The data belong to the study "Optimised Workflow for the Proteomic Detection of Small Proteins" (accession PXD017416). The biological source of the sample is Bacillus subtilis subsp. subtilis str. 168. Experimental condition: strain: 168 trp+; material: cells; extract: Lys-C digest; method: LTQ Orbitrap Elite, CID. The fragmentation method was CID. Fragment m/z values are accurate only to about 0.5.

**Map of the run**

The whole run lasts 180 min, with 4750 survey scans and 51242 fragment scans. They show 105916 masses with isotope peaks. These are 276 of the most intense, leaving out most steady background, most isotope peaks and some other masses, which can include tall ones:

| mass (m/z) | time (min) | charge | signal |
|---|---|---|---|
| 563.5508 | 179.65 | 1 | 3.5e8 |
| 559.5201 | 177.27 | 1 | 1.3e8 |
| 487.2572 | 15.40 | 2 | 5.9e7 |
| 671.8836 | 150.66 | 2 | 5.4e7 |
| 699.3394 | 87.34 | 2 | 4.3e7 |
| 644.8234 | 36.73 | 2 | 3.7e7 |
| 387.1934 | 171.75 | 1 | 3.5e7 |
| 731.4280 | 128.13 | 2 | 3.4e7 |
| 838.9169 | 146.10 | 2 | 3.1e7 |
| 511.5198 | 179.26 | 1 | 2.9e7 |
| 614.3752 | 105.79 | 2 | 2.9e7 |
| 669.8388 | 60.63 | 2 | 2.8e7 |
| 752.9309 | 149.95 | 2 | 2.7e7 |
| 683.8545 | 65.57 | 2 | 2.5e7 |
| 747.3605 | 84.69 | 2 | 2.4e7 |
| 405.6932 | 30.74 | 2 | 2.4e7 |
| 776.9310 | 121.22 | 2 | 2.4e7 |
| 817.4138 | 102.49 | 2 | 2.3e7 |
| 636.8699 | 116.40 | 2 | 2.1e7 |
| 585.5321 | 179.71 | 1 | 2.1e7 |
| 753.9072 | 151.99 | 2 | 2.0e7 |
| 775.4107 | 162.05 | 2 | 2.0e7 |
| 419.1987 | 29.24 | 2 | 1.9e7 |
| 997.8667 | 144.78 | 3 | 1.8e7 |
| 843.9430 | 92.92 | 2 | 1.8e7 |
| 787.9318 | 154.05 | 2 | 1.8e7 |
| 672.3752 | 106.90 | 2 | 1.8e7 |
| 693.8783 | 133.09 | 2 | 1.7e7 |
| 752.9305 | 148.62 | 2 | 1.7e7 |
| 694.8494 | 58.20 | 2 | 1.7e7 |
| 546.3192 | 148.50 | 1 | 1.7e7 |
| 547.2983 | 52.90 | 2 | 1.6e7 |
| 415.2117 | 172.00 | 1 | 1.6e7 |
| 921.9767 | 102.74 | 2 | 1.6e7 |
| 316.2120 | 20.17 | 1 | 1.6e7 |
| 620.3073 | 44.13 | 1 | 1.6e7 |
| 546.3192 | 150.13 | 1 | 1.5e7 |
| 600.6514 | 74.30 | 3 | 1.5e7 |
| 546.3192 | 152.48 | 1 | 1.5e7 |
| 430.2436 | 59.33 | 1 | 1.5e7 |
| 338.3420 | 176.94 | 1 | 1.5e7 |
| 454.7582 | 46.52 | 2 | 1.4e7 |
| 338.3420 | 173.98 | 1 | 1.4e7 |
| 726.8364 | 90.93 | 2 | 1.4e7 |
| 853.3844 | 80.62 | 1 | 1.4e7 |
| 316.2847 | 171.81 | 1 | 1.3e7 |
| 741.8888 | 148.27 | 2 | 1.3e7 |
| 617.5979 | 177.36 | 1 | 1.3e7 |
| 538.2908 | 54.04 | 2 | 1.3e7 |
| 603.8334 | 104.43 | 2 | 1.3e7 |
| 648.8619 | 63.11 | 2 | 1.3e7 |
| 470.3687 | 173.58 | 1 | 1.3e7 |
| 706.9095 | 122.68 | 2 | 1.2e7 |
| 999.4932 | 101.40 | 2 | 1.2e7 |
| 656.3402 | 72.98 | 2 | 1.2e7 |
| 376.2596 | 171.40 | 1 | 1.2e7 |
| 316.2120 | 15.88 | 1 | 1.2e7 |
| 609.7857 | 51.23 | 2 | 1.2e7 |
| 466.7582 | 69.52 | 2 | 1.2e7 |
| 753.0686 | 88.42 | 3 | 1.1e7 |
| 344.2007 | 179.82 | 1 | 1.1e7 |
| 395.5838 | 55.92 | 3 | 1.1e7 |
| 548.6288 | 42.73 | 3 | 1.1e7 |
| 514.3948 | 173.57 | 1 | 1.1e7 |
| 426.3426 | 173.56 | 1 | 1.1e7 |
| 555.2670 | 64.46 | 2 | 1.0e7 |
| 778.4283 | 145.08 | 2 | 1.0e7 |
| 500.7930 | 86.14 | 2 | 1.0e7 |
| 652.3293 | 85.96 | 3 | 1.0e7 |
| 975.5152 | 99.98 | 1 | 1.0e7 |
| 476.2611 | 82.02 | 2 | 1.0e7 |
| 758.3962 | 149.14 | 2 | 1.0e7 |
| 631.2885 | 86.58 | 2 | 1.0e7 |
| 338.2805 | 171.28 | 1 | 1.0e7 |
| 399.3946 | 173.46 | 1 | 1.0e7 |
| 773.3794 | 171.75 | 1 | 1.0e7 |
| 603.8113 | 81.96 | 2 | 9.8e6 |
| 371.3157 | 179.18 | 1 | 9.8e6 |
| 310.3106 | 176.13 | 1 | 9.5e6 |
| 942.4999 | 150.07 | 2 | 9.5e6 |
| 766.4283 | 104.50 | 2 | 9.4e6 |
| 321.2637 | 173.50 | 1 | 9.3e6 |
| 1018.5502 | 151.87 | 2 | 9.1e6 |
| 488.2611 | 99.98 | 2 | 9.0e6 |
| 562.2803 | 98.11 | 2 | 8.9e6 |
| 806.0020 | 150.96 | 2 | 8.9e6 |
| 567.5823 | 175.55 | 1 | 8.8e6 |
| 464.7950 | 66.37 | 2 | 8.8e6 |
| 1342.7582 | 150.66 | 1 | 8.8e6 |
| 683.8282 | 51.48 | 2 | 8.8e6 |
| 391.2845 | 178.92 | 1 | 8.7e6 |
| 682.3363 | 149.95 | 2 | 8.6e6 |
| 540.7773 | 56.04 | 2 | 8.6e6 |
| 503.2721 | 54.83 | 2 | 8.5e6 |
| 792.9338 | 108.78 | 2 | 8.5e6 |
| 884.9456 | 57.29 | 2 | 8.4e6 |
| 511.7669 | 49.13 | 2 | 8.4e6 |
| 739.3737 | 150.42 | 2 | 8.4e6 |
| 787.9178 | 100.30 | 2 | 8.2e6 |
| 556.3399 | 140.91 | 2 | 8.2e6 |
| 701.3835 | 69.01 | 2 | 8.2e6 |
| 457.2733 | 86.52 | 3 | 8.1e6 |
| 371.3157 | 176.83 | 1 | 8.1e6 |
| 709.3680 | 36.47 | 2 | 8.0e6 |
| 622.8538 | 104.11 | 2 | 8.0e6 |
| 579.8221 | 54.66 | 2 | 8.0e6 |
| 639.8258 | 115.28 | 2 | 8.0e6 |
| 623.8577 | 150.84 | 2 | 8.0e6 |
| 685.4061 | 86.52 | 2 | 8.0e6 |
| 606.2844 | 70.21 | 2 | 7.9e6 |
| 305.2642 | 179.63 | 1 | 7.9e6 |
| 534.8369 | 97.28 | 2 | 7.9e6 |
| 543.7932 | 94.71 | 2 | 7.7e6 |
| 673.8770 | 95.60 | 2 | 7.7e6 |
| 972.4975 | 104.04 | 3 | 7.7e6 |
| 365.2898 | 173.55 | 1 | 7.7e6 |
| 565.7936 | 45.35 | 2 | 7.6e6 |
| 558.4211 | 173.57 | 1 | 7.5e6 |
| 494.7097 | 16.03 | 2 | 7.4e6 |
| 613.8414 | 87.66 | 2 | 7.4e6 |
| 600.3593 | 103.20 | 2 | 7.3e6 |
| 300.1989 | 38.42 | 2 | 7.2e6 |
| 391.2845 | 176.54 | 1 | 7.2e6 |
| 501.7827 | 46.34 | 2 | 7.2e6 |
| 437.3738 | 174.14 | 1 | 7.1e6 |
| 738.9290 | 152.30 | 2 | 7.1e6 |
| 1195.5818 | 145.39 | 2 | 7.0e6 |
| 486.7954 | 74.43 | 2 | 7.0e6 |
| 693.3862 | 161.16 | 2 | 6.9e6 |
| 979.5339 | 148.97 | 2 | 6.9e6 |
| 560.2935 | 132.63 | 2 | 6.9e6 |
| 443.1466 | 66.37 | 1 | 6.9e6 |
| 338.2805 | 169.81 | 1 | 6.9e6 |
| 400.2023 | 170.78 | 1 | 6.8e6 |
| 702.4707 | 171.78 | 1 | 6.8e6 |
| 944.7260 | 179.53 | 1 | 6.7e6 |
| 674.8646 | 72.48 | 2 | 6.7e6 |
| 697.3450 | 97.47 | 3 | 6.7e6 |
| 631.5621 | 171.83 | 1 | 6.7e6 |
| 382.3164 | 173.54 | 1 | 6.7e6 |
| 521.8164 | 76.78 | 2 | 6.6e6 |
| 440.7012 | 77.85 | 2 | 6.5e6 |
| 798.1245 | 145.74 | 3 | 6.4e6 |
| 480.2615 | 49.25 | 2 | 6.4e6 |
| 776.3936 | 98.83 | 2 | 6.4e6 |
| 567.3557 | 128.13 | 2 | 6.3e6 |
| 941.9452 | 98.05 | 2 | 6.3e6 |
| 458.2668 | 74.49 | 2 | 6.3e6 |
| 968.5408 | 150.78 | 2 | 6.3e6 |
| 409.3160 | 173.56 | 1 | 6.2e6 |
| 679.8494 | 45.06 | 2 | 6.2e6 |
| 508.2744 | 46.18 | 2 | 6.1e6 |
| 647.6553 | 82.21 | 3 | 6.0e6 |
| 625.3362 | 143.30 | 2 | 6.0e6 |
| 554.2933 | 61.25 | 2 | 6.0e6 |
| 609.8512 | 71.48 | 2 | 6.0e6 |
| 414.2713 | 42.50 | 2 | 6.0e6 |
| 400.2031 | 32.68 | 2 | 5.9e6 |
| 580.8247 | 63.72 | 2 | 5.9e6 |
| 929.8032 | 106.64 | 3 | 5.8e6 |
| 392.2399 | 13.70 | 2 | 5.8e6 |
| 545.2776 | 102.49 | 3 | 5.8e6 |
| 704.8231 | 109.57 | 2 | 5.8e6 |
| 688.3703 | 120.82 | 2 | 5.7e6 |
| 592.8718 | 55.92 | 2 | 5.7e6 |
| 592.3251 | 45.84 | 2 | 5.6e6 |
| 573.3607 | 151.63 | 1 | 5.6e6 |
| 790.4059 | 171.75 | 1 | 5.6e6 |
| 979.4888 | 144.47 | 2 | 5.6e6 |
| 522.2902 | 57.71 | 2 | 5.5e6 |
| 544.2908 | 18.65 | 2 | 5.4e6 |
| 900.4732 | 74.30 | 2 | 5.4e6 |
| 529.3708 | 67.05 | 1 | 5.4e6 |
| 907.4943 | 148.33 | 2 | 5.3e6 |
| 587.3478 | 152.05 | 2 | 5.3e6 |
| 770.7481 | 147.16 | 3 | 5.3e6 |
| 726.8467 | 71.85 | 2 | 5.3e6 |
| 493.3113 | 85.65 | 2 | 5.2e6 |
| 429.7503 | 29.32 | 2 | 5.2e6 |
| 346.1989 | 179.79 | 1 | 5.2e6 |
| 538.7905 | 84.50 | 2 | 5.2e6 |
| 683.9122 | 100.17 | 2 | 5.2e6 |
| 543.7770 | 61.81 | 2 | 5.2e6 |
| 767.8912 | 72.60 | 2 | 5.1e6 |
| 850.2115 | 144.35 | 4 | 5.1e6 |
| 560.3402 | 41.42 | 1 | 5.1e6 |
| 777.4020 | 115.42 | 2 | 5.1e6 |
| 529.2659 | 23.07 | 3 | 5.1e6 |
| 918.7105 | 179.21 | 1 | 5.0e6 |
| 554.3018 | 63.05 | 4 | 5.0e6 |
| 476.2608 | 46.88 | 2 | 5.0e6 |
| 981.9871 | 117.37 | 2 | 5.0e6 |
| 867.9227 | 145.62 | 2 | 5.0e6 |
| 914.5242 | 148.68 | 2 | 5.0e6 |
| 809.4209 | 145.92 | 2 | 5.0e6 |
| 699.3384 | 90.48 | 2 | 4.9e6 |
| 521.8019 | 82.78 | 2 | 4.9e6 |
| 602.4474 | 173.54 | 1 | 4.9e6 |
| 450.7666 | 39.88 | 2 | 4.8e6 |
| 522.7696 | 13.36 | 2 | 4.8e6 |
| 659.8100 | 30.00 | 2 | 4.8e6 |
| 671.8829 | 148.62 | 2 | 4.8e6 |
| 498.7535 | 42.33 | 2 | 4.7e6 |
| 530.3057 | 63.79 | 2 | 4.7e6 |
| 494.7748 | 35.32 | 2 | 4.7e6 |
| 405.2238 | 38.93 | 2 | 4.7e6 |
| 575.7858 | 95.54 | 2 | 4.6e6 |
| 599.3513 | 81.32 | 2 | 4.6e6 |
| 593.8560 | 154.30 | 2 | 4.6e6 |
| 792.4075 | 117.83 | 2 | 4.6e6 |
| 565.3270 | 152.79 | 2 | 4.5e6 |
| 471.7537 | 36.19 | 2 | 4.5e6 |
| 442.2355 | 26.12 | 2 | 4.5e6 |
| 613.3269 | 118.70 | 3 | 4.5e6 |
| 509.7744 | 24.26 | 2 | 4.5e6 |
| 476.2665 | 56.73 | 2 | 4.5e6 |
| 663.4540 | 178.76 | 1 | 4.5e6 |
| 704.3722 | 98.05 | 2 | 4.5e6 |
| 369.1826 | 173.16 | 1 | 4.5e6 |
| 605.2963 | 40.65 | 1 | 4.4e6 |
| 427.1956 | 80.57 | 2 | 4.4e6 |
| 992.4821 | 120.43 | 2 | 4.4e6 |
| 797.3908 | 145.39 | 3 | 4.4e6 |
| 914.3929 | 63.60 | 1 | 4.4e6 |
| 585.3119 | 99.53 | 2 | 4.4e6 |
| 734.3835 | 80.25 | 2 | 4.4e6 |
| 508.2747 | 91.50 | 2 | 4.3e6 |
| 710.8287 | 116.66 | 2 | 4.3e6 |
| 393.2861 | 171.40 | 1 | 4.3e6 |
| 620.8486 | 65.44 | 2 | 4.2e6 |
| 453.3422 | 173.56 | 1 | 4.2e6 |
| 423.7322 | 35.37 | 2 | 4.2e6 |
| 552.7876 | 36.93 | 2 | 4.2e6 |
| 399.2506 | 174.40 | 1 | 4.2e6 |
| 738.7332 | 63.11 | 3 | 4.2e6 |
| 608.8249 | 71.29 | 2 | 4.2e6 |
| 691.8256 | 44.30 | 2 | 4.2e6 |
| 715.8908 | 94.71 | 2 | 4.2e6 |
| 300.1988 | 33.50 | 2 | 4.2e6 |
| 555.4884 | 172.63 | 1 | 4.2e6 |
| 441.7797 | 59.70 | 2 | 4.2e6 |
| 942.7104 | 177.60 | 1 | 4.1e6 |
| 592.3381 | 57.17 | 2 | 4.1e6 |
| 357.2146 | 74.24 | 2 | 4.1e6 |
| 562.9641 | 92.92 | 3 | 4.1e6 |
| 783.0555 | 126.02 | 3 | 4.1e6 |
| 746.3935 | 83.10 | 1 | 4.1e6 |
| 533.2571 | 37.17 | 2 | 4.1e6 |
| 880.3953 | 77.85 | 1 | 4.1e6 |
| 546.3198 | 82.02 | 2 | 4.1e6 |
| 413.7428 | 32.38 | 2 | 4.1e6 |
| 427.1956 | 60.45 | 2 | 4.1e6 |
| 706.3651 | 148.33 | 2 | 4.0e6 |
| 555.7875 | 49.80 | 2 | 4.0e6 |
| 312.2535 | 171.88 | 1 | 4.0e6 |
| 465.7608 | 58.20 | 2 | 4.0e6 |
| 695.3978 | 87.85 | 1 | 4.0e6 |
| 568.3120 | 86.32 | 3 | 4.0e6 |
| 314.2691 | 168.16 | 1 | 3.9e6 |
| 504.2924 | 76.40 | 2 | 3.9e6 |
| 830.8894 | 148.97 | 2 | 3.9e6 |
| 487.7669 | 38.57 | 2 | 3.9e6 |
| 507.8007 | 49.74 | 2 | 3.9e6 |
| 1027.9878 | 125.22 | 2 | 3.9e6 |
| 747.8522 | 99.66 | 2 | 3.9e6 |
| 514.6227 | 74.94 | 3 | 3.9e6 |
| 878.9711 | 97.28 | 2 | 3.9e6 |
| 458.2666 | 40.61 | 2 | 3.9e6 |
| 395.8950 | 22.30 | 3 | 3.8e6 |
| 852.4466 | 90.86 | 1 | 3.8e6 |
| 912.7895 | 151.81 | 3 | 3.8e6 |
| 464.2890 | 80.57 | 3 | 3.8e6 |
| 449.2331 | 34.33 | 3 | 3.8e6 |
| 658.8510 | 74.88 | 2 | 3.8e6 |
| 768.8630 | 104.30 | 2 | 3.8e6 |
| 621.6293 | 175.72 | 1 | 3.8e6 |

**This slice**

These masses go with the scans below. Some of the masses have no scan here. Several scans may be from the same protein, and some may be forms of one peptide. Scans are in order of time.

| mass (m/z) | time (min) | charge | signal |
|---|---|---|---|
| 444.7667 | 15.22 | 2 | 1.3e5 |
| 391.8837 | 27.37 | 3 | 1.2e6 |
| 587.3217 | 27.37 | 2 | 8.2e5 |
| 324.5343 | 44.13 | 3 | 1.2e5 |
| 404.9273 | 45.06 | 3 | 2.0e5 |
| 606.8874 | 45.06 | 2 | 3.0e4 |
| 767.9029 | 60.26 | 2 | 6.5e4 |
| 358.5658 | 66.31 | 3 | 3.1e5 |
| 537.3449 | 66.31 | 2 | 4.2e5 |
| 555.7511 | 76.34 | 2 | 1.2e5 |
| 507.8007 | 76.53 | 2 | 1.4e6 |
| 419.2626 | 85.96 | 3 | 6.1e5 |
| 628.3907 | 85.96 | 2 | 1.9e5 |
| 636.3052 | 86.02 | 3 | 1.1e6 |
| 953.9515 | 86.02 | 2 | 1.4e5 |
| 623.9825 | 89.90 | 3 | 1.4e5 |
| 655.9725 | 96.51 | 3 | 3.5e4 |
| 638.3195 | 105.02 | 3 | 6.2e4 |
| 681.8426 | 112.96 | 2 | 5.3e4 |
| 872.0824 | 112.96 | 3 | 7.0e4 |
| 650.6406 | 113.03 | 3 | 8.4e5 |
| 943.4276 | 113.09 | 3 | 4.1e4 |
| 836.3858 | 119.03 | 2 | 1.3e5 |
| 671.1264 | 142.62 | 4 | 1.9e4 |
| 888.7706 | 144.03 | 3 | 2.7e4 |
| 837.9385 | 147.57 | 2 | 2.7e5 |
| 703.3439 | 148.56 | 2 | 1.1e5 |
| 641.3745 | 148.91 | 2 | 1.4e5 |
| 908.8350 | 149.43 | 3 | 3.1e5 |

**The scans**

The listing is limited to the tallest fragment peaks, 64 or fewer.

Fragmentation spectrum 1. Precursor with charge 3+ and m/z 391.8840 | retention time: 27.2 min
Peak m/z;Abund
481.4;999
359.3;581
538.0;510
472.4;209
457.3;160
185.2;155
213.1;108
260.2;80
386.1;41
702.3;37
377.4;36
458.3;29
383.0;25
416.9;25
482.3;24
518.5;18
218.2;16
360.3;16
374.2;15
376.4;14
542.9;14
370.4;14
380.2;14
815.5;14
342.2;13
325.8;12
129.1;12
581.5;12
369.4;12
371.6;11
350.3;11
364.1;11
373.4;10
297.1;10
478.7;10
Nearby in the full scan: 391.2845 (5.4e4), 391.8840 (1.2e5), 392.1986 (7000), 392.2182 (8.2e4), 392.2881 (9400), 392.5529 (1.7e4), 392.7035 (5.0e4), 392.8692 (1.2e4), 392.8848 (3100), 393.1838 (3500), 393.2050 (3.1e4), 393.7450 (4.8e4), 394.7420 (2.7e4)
Marked peaks: 260.2 is y2+ | 359.3 is y6++ | 416.9 is y7++ | 481.4 is y8++ | 538.0 is y9++ | 213.1 is b2+ | 457.3 is b4+ | 472.4 is y8-H2O++ | 185.2 is a2+ | 386.1 is parent-H2O+++ | 458.3 is b4+ isotope
Ranked matches:
- VIEDAKEEIK [near certain]

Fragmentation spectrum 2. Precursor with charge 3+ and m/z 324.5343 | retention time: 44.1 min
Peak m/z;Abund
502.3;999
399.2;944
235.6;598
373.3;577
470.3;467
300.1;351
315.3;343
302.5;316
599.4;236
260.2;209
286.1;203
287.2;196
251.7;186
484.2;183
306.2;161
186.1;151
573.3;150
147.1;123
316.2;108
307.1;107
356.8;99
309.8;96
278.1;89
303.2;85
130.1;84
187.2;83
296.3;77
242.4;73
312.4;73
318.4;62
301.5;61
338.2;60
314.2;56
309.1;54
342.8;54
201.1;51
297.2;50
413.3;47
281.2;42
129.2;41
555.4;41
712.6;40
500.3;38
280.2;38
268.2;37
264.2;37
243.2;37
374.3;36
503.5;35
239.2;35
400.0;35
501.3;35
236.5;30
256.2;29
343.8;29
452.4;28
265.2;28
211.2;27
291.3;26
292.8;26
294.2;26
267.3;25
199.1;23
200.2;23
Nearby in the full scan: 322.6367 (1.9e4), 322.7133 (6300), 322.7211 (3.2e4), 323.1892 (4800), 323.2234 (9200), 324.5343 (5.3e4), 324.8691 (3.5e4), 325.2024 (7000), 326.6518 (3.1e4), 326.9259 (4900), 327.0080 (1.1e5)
Marked peaks: 147.1 is y1+ | 260.2 is y2+ | 373.3 is y3+ | 502.3 is y4+ | 251.7 is y4++ | 573.3 is y5+ | 286.1 is b2+ | 399.2 is b3+ | 470.3 is b4+ | 235.6 is b4++ | 599.4 is b5+ | 300.1 is b5++ | 356.8 is b6++ | 413.3 is b7++ | 130.1 is y1-NH3+ | 278.1 is y5-H2O++ | 374.3 is y3+ isotope | 400.0 is b3+ isotope | 503.5 is y4+ isotope
Ranked matches:
- REIAEILK [near certain]

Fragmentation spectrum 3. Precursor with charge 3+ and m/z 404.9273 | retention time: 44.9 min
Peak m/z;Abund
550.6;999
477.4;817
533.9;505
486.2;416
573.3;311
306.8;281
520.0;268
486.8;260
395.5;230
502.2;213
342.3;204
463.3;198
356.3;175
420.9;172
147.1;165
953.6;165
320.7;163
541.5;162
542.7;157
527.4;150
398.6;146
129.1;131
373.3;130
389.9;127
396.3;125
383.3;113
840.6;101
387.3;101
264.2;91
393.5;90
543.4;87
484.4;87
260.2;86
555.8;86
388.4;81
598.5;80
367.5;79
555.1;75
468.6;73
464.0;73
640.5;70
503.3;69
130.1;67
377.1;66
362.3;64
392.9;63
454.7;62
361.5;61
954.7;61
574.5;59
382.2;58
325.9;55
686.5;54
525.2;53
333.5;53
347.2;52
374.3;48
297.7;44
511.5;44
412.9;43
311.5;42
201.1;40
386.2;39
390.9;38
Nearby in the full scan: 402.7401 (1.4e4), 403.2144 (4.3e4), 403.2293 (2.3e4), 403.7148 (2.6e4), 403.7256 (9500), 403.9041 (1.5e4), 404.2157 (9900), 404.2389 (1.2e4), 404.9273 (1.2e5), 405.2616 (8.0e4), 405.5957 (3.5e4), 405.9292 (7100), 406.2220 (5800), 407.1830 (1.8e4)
Relative to scan 2, this peptide measures about 241.18 Da heavier. Recurring here: scan 2's y1+, y2+, y3+, y4+ and y5+. Moved by the same mass, divided by the ion's charge: that scan's b2+ to 527.4 (b4+ here), b3+ to 640.5 (b5+ here), b5+ to 840.6 (b7+ here), b5++ to 420.9 (b7++ here), b6++ to 477.4 (b8++ here).
Marked peaks: 147.1 is y1+ | 260.2 is y2+ | 373.3 is y3+ | 502.2 is y4+ | 573.3 is y5+ | 686.5 is y6+ | 486.2 is y8++ | 550.6 is y9++ | 527.4 is b4+ | 264.2 is b4++ | 640.5 is b5+ | 320.7 is b5++ | 840.6 is b7+ | 420.9 is b7++ | 953.6 is b8+ | 477.4 is b8++ | 533.9 is b9++ | 129.1 is y1-H2O+ | 484.4 is y4-H2O+ | 541.5 is y9-H2O++ | 347.2 is b6-H2O++ | 356.3 is b6++ or b9+++ | 374.3 is y3+ isotope | 503.3 is y4+ isotope | 574.5 is y5+ isotope | 954.7 is b8+ isotope
Ranked matches:
- LKREIAEILK [near certain]

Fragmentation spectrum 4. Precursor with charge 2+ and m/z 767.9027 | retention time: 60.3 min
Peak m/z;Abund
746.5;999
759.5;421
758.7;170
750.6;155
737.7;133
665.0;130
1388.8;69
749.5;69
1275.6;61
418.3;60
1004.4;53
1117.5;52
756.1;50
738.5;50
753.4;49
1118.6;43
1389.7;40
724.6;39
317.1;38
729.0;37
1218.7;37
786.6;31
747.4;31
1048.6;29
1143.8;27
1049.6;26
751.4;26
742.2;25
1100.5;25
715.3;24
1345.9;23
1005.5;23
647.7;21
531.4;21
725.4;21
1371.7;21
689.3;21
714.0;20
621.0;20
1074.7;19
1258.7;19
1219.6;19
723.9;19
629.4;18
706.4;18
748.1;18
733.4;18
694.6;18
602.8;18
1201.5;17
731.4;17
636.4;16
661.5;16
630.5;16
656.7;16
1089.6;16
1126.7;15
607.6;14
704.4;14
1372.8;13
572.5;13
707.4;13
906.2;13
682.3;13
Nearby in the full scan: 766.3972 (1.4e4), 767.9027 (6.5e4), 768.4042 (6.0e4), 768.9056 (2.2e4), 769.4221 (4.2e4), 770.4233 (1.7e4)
Marked peaks: 317.1 is y3+ | 418.3 is y4+ | 531.4 is y5+ | 786.6 is y7+ | 1143.8 is y10+ | 665.0 is y12++ | 749.5 is b6+ | 1004.4 is b8+ | 1117.5 is b9+ | 1218.7 is b10+ | 1275.6 is b11+ | 1388.8 is b12+ | 1100.5 is b9-NH3+ | 1371.7 is b12-NH3+ | 758.7 is parent-H2O++ | 1005.5 is b8+ isotope | 1118.6 is b9+ isotope | 1219.6 is b10+ isotope | 1372.8 is b12-NH3+ isotope | 1389.7 is b12+ isotope
Ranked matches:
- [Carbamyl]-YGQNNERVITGLK [very likely]

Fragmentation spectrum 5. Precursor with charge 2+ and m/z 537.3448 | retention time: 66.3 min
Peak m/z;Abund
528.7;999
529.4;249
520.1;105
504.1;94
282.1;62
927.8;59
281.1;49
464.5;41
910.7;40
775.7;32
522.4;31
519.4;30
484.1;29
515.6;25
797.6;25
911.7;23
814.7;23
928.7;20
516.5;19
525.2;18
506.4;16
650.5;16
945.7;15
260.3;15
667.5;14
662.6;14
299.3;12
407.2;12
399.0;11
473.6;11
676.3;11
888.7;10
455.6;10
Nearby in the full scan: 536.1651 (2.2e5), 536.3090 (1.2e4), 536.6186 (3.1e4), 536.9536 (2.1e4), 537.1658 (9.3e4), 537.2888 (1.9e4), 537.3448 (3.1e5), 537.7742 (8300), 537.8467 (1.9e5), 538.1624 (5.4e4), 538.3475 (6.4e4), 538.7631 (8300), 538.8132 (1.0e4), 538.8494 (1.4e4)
Marked peaks: 260.3 is y2+ | 775.7 is y6+ | 667.5 is b6+ | 814.7 is b7+ | 927.8 is b8+ | 797.6 is b7-NH3+ | 910.7 is b8-NH3+ | 528.7 is parent-H2O++ | 911.7 is b8-NH3+ isotope
Ranked matches:
- QGIIRVFLK [near certain]

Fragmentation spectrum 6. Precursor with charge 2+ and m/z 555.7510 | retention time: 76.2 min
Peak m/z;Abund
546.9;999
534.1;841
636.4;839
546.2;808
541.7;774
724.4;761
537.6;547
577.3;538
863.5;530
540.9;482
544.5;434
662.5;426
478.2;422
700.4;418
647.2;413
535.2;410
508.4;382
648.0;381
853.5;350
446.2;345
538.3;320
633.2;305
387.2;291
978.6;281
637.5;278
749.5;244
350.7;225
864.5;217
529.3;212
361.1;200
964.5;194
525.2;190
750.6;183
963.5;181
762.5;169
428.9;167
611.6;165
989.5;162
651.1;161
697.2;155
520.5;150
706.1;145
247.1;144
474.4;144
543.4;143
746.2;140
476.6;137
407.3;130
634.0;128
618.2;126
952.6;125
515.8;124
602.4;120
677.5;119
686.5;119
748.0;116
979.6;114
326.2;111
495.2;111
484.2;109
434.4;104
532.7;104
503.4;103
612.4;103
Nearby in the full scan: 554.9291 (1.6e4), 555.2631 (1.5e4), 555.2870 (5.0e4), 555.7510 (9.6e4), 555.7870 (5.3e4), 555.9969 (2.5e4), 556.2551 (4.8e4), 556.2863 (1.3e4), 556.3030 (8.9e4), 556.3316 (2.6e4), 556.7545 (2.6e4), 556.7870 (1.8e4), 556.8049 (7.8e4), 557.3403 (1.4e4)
Marked peaks: 478.2 is y4+ | 577.3 is y5+ | 724.4 is y6+ | 853.5 is y7+ | 952.6 is y8+ | 387.2 is b3+ | 534.1 is b4+ | 633.2 is b5+ | 762.5 is b6+ | 964.5 is b8+ | 546.9 is parent-H2O++ | 634.0 is b5+ isotope
Ranked matches:
- [Carbamyl]-DVEFVEDSK [very likely]

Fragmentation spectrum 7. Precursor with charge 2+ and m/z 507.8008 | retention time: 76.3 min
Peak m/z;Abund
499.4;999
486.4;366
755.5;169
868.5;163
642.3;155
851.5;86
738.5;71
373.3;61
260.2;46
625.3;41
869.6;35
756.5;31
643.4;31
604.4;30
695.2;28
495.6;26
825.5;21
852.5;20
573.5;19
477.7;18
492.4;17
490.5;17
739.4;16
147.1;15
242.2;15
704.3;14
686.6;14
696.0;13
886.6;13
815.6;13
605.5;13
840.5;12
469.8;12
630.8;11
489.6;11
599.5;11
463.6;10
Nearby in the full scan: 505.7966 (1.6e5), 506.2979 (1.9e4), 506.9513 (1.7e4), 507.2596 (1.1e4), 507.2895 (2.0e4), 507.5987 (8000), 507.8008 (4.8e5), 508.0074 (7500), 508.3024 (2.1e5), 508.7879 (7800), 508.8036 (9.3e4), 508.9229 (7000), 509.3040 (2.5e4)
Marked peaks: 260.2 is y2+ | 373.3 is y3+ | 642.3 is b5+ | 755.5 is b6+ | 868.5 is b7+ | 625.3 is b5-NH3+ | 738.5 is b6-NH3+ | 851.5 is b7-NH3+ | 643.4 is b5+ isotope | 739.4 is b6-NH3+ isotope | 756.5 is b6+ isotope | 852.5 is b7-NH3+ isotope | 869.6 is b7+ isotope
Ranked matches:
- [Carbamyl]-REIAEILK [long shot]

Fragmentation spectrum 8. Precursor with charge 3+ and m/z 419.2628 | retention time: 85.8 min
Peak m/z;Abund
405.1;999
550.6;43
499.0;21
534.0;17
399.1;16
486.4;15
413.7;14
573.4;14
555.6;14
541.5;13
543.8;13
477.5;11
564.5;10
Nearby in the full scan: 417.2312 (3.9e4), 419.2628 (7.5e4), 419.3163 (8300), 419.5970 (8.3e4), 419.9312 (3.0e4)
Marked peaks: 550.6 is y9++ | 499.0 is b8++
Ranked matches:
- [Carbamyl]-LKREIAEILK [long shot]

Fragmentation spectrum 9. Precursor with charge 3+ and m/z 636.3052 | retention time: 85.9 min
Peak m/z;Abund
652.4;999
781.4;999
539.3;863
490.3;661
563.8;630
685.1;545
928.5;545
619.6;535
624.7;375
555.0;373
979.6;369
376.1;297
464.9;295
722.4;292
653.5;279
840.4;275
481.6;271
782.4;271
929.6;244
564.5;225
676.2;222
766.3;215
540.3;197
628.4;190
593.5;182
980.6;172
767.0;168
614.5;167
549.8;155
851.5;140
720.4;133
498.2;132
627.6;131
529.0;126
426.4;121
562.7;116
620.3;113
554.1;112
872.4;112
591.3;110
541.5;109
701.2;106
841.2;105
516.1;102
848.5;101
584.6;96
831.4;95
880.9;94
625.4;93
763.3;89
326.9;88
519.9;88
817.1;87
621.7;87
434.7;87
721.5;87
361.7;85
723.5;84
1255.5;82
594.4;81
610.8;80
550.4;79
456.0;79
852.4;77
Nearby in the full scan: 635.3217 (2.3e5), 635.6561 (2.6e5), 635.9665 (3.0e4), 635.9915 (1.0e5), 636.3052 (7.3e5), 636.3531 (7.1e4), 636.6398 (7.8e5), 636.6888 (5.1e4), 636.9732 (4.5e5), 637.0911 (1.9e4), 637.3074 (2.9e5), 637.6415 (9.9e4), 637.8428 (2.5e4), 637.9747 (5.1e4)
Marked peaks: 376.1 is y3+ | 539.3 is y4+ | 652.4 is y5+ | 326.9 is y5++ | 781.4 is y6+ | 928.5 is y7+ | 464.9 is y7++ | 529.0 is y8++ | 593.5 is y9++ | 722.4 is b6+ | 361.7 is b6++ | 851.5 is b7+ | 426.4 is b7++ | 979.6 is b8+ | 490.3 is b8++ | 563.8 is b9++ | 1255.5 is b10+ | 628.4 is b10++ | 685.1 is b11++ | 766.3 is b12++ | 817.1 is b13++ | 880.9 is b14++ | 456.0 is y7-H2O++ | 555.0 is b9-H2O++ | 619.6 is b10-H2O++ | 540.3 is y4+ isotope | 653.5 is y5+ isotope | 723.5 is b6+ isotope | 782.4 is y6+ isotope | 852.4 is b7+ isotope | 929.6 is y7+ isotope | 980.6 is b8+ isotope
Ranked matches:
- MPHNLEEQFEIYTQK [near certain]

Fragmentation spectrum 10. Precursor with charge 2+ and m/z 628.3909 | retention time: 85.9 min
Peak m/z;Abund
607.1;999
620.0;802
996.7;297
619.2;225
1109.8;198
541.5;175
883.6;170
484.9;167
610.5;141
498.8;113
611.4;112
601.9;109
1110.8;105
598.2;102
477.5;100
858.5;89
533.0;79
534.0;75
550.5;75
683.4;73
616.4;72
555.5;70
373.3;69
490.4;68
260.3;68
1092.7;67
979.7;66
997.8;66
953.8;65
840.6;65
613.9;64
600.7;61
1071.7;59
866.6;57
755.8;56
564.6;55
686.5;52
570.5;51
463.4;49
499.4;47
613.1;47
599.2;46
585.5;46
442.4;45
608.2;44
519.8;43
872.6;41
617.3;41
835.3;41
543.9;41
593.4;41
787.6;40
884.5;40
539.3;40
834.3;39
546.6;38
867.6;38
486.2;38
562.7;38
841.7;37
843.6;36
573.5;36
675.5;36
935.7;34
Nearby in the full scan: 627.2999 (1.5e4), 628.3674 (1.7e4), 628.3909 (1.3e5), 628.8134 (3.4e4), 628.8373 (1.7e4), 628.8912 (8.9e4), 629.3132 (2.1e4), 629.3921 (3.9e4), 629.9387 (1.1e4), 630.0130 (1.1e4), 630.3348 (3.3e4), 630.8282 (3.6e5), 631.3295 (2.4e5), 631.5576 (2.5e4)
Relative to scan 3, this peptide measures about 43.01 Da heavier. The peaks in common include scan 3's y2+, y3+, y5+ and y6+. Shifted by that mass, divided by the ion's charge: scan 3's b4+ to 570.5, b7+ to 883.6, b8+ to 996.7, b8++ to 498.8.
Marked peaks: 260.3 is y2+ | 373.3 is y3+ | 573.5 is y5+ | 686.5 is y6+ | 570.5 is b4+ | 883.6 is b7+ | 996.7 is b8+ | 498.8 is b8++ | 1109.8 is b9+ | 477.5 is y8-H2O++ | 541.5 is y9-H2O++ | 866.6 is b7-NH3+ | 979.7 is b8-NH3+ | 1092.7 is b9-NH3+ | 867.6 is b7-NH3+ isotope | 884.5 is b7+ isotope | 997.8 is b8+ isotope | 1110.8 is b9+ isotope
Ranked matches:
- [Carbamyl]-LKREIAEILK [very likely]

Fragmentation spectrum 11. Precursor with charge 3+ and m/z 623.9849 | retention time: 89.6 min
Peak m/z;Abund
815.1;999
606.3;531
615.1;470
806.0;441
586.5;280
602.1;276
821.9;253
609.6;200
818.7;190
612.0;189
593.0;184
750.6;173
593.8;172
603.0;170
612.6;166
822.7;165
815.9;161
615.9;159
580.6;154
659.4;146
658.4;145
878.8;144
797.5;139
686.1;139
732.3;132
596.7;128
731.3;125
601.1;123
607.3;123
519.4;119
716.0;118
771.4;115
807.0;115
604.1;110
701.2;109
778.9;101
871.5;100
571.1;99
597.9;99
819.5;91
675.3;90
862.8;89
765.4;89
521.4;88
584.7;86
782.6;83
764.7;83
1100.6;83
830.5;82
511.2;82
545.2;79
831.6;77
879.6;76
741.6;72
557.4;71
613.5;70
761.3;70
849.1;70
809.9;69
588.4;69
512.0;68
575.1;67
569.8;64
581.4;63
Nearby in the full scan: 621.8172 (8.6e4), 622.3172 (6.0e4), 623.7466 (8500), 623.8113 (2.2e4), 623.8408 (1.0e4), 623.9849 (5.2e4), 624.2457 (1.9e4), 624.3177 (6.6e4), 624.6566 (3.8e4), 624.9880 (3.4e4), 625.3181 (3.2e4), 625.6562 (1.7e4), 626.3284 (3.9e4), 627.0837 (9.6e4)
Marked peaks: 521.4 is y4+ | 658.4 is y5+ | 771.4 is y6+ | 511.2 is y8++ | 686.1 is y11++ | 750.6 is y12++ | 815.1 is y13++ | 557.4 is b5+ | 675.3 is b11++
Ranked matches:
- LKEEGYESYLHLFNK [near certain]

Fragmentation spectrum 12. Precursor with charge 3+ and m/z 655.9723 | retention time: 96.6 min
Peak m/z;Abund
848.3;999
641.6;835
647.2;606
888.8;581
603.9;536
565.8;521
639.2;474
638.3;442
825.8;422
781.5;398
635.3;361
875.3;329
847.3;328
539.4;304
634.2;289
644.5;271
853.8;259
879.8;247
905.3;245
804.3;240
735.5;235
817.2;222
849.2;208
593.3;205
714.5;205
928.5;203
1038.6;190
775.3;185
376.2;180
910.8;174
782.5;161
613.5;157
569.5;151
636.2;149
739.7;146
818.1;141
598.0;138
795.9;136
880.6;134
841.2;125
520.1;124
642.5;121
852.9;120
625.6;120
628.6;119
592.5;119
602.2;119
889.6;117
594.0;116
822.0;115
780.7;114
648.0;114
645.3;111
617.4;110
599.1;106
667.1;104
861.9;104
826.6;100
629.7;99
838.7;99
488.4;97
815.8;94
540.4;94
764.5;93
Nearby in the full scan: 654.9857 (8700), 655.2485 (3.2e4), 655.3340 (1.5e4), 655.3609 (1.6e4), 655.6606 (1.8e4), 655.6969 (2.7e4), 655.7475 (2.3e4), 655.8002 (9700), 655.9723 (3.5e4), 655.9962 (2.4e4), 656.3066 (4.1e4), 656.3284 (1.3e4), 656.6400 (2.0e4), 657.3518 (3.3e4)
Compared with scan 9, the neutral mass is about 59.00 Da heavier. The peaks in common include scan 9's y3+, y6+ and y7+. Shifted by that mass, divided by the ion's charge: scan 9's b8+ to 1038.6, b12++ to 795.9, b14++ to 910.8.
Marked peaks: 376.2 is y3+ | 781.5 is y6+ | 928.5 is y7+ | 888.8 is y14++ | 1038.6 is b8+ | 795.9 is b12++ | 910.8 is b14++ | 520.1 is b8++ or y8-H2O++ | 539.4 is y4+ or b4+ | 593.3 is b9++ or y9++ | 714.5 is b11++ or y11++ | 764.5 is y6-NH3+ or b6-NH3+ | 782.5 is y6+ isotope
Ranked matches:
- [Carbamyl]-M[Oxidation]PHNLEEQFEIYTQK [likely]

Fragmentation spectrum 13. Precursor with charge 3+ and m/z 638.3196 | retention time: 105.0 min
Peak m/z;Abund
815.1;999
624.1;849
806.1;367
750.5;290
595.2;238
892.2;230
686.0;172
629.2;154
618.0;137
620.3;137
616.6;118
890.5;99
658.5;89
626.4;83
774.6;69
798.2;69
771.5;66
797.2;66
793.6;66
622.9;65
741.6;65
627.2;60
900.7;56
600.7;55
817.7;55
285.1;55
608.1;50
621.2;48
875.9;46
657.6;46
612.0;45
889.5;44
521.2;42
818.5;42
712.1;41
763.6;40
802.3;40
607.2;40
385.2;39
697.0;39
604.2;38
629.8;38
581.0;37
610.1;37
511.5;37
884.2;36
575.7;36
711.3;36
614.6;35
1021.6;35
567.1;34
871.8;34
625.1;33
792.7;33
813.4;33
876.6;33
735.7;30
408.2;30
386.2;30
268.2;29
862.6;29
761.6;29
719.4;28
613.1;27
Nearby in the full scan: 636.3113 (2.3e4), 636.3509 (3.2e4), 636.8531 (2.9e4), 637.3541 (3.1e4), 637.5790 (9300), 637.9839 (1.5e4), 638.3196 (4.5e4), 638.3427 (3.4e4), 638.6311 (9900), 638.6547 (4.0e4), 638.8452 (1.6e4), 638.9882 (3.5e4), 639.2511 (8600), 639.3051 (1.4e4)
Marked peaks: 408.2 is y3+ | 658.5 is y5+ | 771.5 is y6+ | 1021.6 is y8+ | 511.5 is y8++ | 686.0 is y11++ | 750.5 is y12++ | 815.1 is y13++ | 285.1 is b2+ | 806.1 is y13-H2O++
Ranked matches:
- [Carbamyl]-LKEEGYESYLHLFNK [toss-up]
- LK[Carbamyl]EEGYESYLHLFNK [toss-up]
Too few site-determining ions to place the modification firmly.

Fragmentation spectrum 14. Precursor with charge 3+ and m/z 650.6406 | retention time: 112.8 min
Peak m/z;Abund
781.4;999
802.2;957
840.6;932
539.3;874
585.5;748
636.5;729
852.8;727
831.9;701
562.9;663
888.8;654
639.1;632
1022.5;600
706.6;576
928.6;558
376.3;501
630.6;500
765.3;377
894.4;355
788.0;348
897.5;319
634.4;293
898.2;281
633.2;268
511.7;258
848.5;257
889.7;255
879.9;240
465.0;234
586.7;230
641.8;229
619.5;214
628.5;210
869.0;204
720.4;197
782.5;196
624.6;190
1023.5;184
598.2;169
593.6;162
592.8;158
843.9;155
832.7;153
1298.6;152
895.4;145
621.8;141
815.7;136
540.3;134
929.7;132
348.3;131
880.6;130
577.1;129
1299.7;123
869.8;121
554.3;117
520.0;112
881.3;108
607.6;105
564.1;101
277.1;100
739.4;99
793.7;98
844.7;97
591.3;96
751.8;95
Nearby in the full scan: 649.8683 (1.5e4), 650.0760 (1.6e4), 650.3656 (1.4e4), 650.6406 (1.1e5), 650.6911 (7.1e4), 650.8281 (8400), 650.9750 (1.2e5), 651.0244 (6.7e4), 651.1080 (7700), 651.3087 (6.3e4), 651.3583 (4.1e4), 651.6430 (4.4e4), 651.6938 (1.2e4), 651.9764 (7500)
Relative to scan 9, the neutral mass is about 43.01 Da heavier. Shared peaks include that scan's y3+, y4+, y6+, y7+, y7++ and y9++. Moved by the same mass, divided by the ion's charge: that scan's b6+ to 765.3, b7+ to 894.4, b8+ to 1022.5, b8++ to 511.7, b9++ to 585.5.
Marked peaks: 376.3 is y3+ | 539.3 is y4+ | 781.4 is y6+ | 928.6 is y7+ | 465.0 is y7++ | 593.6 is y9++ | 888.8 is y14++ | 765.3 is b6+ | 894.4 is b7+ | 1022.5 is b8+ | 511.7 is b8++ | 585.5 is b9++ | 1298.6 is b10+ | 706.6 is b11++ | 788.0 is b12++ | 634.4 is y5-H2O+ | 540.3 is y4+ isotope | 782.5 is y6+ isotope | 895.4 is b7+ isotope | 929.7 is y7+ isotope | 1023.5 is b8+ isotope | 1299.7 is b10+ isotope
Ranked matches:
- [Carbamyl]-MPHNLEEQFEIYTQK [likely]

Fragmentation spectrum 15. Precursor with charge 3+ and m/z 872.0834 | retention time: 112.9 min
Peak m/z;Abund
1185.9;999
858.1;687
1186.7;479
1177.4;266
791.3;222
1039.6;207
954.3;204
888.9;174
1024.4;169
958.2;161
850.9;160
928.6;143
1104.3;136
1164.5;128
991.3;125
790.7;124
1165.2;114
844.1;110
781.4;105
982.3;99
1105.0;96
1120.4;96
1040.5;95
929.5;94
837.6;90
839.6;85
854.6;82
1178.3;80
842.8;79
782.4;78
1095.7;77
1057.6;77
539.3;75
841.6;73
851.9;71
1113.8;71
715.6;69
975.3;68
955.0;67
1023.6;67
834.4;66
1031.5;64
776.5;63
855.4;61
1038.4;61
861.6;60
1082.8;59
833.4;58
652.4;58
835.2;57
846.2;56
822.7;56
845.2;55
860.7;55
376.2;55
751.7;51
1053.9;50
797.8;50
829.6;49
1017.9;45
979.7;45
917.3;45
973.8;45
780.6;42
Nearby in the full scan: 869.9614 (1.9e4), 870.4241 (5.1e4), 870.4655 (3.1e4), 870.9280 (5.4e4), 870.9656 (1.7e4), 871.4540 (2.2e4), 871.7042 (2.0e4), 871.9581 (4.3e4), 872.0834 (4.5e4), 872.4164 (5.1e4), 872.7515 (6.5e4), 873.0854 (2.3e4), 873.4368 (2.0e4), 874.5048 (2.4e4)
Marked peaks: no ion series assigned
Ranked matches: no confident match

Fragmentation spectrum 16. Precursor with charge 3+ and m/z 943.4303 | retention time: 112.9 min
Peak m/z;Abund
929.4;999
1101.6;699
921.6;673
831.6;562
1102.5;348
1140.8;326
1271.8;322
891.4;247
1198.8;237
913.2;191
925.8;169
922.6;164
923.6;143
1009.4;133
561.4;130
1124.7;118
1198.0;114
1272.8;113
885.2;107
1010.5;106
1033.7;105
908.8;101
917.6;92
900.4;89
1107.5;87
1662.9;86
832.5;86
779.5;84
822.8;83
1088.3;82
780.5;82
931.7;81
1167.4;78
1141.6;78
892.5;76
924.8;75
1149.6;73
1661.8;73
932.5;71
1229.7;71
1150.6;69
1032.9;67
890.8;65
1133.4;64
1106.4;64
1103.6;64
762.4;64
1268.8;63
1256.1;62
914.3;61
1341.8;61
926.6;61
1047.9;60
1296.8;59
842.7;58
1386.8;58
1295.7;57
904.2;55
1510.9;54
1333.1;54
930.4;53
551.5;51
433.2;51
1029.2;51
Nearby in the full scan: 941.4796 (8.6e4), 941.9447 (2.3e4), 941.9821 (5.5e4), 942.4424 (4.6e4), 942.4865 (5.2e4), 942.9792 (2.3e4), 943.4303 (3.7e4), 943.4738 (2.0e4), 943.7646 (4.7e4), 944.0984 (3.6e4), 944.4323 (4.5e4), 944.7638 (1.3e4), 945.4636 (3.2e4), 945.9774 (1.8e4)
Marked peaks: 762.4 is y6+ | 891.4 is y7+ | 1101.6 is y9+ | 551.5 is y9++ | 1229.7 is y10+ | 1661.8 is y14+ | 831.6 is y14++ | 1032.9 is y17++ | 1140.8 is y19++ | 1198.0 is y20++ | 1271.8 is y21++ | 1167.4 is b9+ | 913.2 is b15++ | 1341.8 is b22++ | 1088.3 is y18-H2O++ | 822.8 is y14-H2O++ or y14-NH3++ | 892.5 is y7+ isotope | 1102.5 is y9+ isotope | 1662.9 is y14+ isotope
Ranked matches:
- [Carbamyl]-DKFDSQC[Carbamidomethyl]GWPSFTKPIEEEVEEK [likely]
- DK[Carbamyl]FDSQC[Carbamidomethyl]GWPSFTKPIEEEVEEK [long shot]
Too few site-determining ions to place the modification firmly.

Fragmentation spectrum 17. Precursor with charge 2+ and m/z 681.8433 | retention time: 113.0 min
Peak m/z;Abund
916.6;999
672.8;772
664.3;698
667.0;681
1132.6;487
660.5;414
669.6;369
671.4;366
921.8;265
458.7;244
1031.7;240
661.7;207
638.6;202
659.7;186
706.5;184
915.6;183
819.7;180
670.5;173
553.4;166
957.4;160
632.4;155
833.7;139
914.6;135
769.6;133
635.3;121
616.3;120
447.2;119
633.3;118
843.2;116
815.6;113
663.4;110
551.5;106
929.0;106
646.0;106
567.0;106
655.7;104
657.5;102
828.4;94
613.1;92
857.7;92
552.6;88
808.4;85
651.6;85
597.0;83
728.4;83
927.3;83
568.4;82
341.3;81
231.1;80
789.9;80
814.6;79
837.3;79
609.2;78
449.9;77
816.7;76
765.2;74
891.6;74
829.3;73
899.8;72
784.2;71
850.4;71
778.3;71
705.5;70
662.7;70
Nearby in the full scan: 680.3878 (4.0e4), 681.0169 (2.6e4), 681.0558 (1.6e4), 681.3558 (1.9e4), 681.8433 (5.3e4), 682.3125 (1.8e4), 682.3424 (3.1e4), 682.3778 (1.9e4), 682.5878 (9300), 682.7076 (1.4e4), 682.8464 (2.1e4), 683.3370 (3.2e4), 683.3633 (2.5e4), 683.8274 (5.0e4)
Marked peaks: 635.3 is y5+ | 706.5 is y6+ | 819.7 is y7+ | 916.6 is y8+ | 1031.7 is y9+ | 1132.6 is y10+ | 567.0 is y10++ | 632.4 is y11++ | 231.1 is b2+ | 447.2 is b4+ | 657.5 is b6+ | 728.4 is b7+ | 449.9 is y8-H2O++ | 672.8 is parent-H2O++
Ranked matches:
- VMTDPIADMLTR [near certain]

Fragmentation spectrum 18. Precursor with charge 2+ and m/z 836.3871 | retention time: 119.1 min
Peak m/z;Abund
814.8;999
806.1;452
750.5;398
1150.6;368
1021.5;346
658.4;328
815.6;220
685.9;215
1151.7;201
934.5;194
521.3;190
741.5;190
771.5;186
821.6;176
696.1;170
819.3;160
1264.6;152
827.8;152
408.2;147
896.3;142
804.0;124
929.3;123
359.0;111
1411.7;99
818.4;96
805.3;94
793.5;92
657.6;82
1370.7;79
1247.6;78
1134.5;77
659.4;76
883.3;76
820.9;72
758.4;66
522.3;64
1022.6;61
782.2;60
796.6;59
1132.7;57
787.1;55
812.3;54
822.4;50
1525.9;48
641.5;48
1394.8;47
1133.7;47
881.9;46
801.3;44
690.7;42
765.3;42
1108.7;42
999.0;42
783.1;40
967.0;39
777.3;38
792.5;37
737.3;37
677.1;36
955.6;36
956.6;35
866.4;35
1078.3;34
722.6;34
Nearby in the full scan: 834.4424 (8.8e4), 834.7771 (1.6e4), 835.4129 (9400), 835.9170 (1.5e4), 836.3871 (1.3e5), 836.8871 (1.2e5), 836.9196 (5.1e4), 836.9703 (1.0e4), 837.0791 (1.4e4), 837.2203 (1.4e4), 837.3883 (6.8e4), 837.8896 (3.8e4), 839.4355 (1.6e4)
Against scan 11, the neutral mass is about 198.17 Da lighter. Shared peaks include that scan's y4+, y5+, y6+, y11++ and y12++. Shifted by that mass: that scan's b5+ to 359.0 (b3+ here).
Marked peaks: 408.2 is y3+ | 521.3 is y4+ | 658.4 is y5+ | 771.5 is y6+ | 934.5 is y7+ | 1021.5 is y8+ | 1150.6 is y9+ | 657.6 is y10++ | 1370.7 is y11+ | 685.9 is y11++ | 750.5 is y12++ | 359.0 is b3+ | 522.3 is b4+ | 1264.6 is b10+ | 1411.7 is b11+ | 1132.7 is y9-H2O+ | 741.5 is y12-H2O++ | 883.3 is b7-H2O+ | 1247.6 is b10-NH3+ | 659.4 is y5+ isotope | 1022.6 is y8+ isotope | 1151.7 is y9+ isotope
Ranked matches:
- [Carbamyl]-EEGYESYLHLFNK [very likely]

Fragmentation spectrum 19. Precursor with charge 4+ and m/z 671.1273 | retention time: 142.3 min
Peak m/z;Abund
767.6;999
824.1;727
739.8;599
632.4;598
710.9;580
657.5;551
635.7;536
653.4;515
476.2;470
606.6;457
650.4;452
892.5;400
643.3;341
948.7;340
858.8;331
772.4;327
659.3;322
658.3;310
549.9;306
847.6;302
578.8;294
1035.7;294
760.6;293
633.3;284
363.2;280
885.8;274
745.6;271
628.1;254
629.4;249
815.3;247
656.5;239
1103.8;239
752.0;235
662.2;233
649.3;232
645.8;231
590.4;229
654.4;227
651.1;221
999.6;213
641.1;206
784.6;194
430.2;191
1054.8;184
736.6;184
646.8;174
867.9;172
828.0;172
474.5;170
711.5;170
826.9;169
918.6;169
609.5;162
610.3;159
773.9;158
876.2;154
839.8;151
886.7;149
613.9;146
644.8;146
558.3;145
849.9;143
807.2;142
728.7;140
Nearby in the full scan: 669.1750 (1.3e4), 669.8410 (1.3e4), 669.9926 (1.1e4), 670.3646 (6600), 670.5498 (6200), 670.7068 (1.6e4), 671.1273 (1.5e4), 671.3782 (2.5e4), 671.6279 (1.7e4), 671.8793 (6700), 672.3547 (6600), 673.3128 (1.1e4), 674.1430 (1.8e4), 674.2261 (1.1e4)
Marked peaks: 363.2 is y3+ | 476.2 is y4+ | 632.4 is y6+ | 760.6 is y7+ | 847.6 is y8+ | 948.7 is y9+ | 1035.7 is y10+ | 430.2 is b4+ | 590.4 is b11++ | 710.9 is b14++ | 767.6 is b15++ | 824.1 is b16++ | 867.9 is b17++ | 1103.8 is b22++ | 815.3 is b16-H2O++ | 858.8 is b17-H2O++ | 633.3 is y6+ isotope
Ranked matches:
- SNEVPRVLNGLGIAIISTSQGVLTDK [near certain]

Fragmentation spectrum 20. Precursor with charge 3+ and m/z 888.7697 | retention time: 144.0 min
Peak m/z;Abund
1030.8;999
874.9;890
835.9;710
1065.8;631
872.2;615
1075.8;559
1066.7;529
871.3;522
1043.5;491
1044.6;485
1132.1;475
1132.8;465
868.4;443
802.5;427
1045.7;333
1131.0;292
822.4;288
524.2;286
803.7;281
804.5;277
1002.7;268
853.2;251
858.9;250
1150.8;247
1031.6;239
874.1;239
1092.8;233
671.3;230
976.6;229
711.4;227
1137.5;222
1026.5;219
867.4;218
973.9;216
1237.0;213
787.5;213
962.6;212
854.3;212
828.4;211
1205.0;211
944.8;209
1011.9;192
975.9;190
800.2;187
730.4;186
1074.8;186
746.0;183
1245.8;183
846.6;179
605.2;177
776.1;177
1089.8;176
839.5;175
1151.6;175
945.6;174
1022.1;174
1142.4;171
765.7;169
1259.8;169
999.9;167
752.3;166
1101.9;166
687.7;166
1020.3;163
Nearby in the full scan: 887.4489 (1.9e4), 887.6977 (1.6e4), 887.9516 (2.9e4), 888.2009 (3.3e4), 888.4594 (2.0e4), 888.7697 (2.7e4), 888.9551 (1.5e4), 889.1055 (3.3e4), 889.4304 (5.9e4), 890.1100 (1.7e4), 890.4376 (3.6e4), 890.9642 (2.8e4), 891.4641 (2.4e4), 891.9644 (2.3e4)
Marked peaks: 1043.5 is y9+ | 871.3 is y15++ | 1030.8 is y19++ | 605.2 is b5+ | 1065.8 is b19++ | 1150.8 is b21++ | 1259.8 is b23++ | 1026.5 is y9-NH3+ | 802.5 is b15-H2O++
Ranked matches:
- [Carbamyl]-TIFEAGGGFVQDRSIYEDTGIFAK [long shot]

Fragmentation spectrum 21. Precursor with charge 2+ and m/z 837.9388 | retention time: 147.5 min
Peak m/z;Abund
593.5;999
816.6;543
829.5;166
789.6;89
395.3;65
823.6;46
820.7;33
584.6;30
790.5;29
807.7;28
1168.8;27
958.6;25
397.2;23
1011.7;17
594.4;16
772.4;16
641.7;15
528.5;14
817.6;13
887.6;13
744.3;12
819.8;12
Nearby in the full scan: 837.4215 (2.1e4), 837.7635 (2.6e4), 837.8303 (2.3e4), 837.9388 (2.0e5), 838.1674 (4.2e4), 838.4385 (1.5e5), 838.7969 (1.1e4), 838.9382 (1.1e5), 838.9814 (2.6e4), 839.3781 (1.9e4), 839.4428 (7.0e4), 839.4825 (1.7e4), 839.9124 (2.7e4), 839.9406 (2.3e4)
Marked peaks: 789.6 is y6+ | 593.5 is y10++ | 958.6 is y8-NH3+ | 1168.8 is y10-NH3+ | 790.5 is y6+ isotope
Ranked matches:
- [Carbamyl]-VMTDPIADMLTRIR [toss-up]

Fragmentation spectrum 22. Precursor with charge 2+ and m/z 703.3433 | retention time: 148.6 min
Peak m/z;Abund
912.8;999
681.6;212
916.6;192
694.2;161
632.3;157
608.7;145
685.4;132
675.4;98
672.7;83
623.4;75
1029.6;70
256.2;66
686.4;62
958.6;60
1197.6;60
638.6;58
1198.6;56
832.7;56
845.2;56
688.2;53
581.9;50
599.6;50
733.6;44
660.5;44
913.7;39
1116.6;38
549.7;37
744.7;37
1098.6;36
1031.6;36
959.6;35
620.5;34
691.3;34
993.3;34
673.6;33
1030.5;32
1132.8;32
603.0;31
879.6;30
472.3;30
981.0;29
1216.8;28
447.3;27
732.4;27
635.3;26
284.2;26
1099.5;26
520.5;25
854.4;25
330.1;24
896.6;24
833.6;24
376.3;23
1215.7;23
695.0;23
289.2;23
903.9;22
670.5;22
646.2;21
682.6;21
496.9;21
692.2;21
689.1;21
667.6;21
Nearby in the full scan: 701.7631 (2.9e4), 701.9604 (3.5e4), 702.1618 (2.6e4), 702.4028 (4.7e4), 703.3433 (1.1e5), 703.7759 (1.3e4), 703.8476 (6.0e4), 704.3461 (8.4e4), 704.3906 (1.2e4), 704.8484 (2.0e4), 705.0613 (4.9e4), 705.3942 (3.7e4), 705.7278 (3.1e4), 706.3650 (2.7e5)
Relative to scan 17, this peptide measures about 43.00 Da heavier. Recurring here: that scan's y5+, y8+, y9+ and y11++.
Marked peaks: 520.5 is y4+ | 635.3 is y5+ | 916.6 is y8+ | 1031.6 is y9+ | 632.3 is y11++ | 256.2 is b2-H2O+ | 472.3 is b4-H2O+ | 694.2 is parent-H2O++
Ranked matches:
- [Carbamyl]-VMTDPIADMLTR [very likely]

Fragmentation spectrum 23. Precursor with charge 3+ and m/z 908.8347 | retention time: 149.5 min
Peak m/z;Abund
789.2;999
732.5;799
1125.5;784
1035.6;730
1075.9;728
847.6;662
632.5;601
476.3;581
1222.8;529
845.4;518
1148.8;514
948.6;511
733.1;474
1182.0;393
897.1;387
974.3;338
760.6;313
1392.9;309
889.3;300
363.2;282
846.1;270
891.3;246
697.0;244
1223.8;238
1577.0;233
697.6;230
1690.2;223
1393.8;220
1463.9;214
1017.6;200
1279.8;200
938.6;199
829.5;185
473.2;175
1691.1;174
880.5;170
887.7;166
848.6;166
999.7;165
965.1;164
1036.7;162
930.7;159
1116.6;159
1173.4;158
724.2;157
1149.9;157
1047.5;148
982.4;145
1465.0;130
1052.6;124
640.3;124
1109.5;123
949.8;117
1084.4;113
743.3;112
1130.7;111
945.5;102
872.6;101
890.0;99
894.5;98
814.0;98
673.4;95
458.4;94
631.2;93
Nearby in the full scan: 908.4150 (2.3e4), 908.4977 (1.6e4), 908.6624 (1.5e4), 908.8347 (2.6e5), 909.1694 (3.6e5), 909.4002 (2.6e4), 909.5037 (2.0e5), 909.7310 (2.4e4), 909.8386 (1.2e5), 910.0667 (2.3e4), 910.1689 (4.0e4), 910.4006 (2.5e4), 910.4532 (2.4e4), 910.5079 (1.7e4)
Marked peaks: 363.2 is y3+ | 476.3 is y4+ | 632.5 is y6+ | 760.6 is y7+ | 847.6 is y8+ | 948.6 is y9+ | 1035.6 is y10+ | 1148.8 is y11+ | 894.5 is y18++ | 473.2 is b4+ | 938.6 is b8+ | 1052.6 is b9+ | 1109.5 is b10+ | 1222.8 is b11+ | 1279.8 is b12+ | 1392.9 is b13+ | 697.0 is b13++ | 1463.9 is b14+ | 732.5 is b14++ | 1577.0 is b15+ | 789.2 is b15++ | 1690.2 is b16+ | 845.4 is b16++ | 889.3 is b17++ | 1047.5 is b20++ | 1075.9 is b21++ | 1125.5 is b22++ | 1182.0 is b23++ | 458.4 is y4-H2O+ | 829.5 is y8-H2O+ | 1017.6 is y10-H2O+ | 1130.7 is y11-H2O+ | 974.3 is b19-H2O++ | 930.7 is b18-H2O++ or y9-H2O+ | 848.6 is y8+ isotope | 949.8 is y9+ isotope | 1036.7 is y10+ isotope | 1149.9 is y11+ isotope | 1223.8 is b11+ isotope | 1393.8 is b13+ isotope | 1465.0 is b14+ isotope | 1691.1 is b16+ isotope
Ranked matches:
- [Carbamyl]-SNEVPRVLNGLGIAIISTSQGVLTDK [toss-up]

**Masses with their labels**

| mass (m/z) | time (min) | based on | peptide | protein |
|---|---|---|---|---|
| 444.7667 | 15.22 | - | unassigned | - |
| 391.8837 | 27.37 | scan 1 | VIEDAKEEIK | pdhA |
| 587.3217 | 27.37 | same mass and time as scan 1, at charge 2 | VIEDAKEEIK | pdhA |
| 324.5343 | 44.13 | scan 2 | REIAEILK | rpsH |
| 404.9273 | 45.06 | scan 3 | LKREIAEILK | rpsH |
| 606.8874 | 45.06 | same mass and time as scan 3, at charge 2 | LKREIAEILK | rpsH |
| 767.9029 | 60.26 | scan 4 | [Carbamyl]-YGQNNERVITGLK | rpsH |
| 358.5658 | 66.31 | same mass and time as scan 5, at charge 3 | QGIIRVFLK | rpsH |
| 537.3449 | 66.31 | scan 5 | QGIIRVFLK | rpsH |
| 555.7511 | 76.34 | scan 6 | [Carbamyl]-DVEFVEDSK | rpsH |
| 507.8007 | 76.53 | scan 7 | [Carbamyl]-REIAEILK (only a guess) | rpsH, if the peptide is right |
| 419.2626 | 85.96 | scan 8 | [Carbamyl]-LKREIAEILK (only a guess) | rpsH, if the peptide is right |
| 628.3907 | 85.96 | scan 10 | [Carbamyl]-LKREIAEILK | rpsH |
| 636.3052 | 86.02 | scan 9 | MPHNLEEQFEIYTQK | pdhA |
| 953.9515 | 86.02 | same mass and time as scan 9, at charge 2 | MPHNLEEQFEIYTQK | pdhA |
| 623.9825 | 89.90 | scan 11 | LKEEGYESYLHLFNK | msrB |
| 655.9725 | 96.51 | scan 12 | [Carbamyl]-M[Oxidation]PHNLEEQFEIYTQK (uncertain) | pdhA, if the peptide is right |
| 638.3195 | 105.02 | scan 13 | [Carbamyl]-LKEEGYESYLHLFNK (site uncertain) | msrB |
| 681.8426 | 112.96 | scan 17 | VMTDPIADMLTR | rpsH |
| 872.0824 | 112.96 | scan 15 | unassigned | - |
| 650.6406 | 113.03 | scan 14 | [Carbamyl]-MPHNLEEQFEIYTQK (uncertain) | pdhA, if the peptide is right |
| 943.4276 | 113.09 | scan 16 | [Carbamyl]-DKFDSQC[Carbamidomethyl]GWPSFTKPIEEEVEEK (site uncertain) | msrB |
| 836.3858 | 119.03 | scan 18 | [Carbamyl]-EEGYESYLHLFNK | msrB |
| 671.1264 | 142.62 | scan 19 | SNEVPRVLNGLGIAIISTSQGVLTDK | rpsH |
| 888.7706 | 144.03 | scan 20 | [Carbamyl]-TIFEAGGGFVQDRSIYEDTGIFAK (only a guess) | dck, if the peptide is right |
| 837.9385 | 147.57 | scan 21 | [Carbamyl]-VMTDPIADMLTRIR (only a guess) | rpsH, if the peptide is right |
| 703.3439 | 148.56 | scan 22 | [Carbamyl]-VMTDPIADMLTR | rpsH |
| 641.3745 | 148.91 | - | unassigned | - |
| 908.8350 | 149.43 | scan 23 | [Carbamyl]-SNEVPRVLNGLGIAIISTSQGVLTDK (only a guess) | rpsH, if the peptide is right |

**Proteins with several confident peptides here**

- Scans 1 and 9: 2 peptides of Pyruvate dehydrogenase E1 component subunit alpha (pdhA, P21881). These scans cover residues 320-329 and 354-368 of its 371 residues. Scans 12 and 14 may belong here too.
- Scans 2, 3, 4, 5, 6, 10, 17, 19 and 22: 7 peptides of Small ribosomal subunit protein uS8 (rpsH, P12879). These scans cover residues 2-13, 32-41, 48-78 and 91-116 of its 132 residues. Scans 7, 8, 21 and 23 may belong here too.
- Scans 11, 13, 16 and 18: 3 peptides of Peptide methionine sulfoxide reductase MsrB (msrB, P54155). These scans cover residues 56-78 and 129-143 of its 143 residues.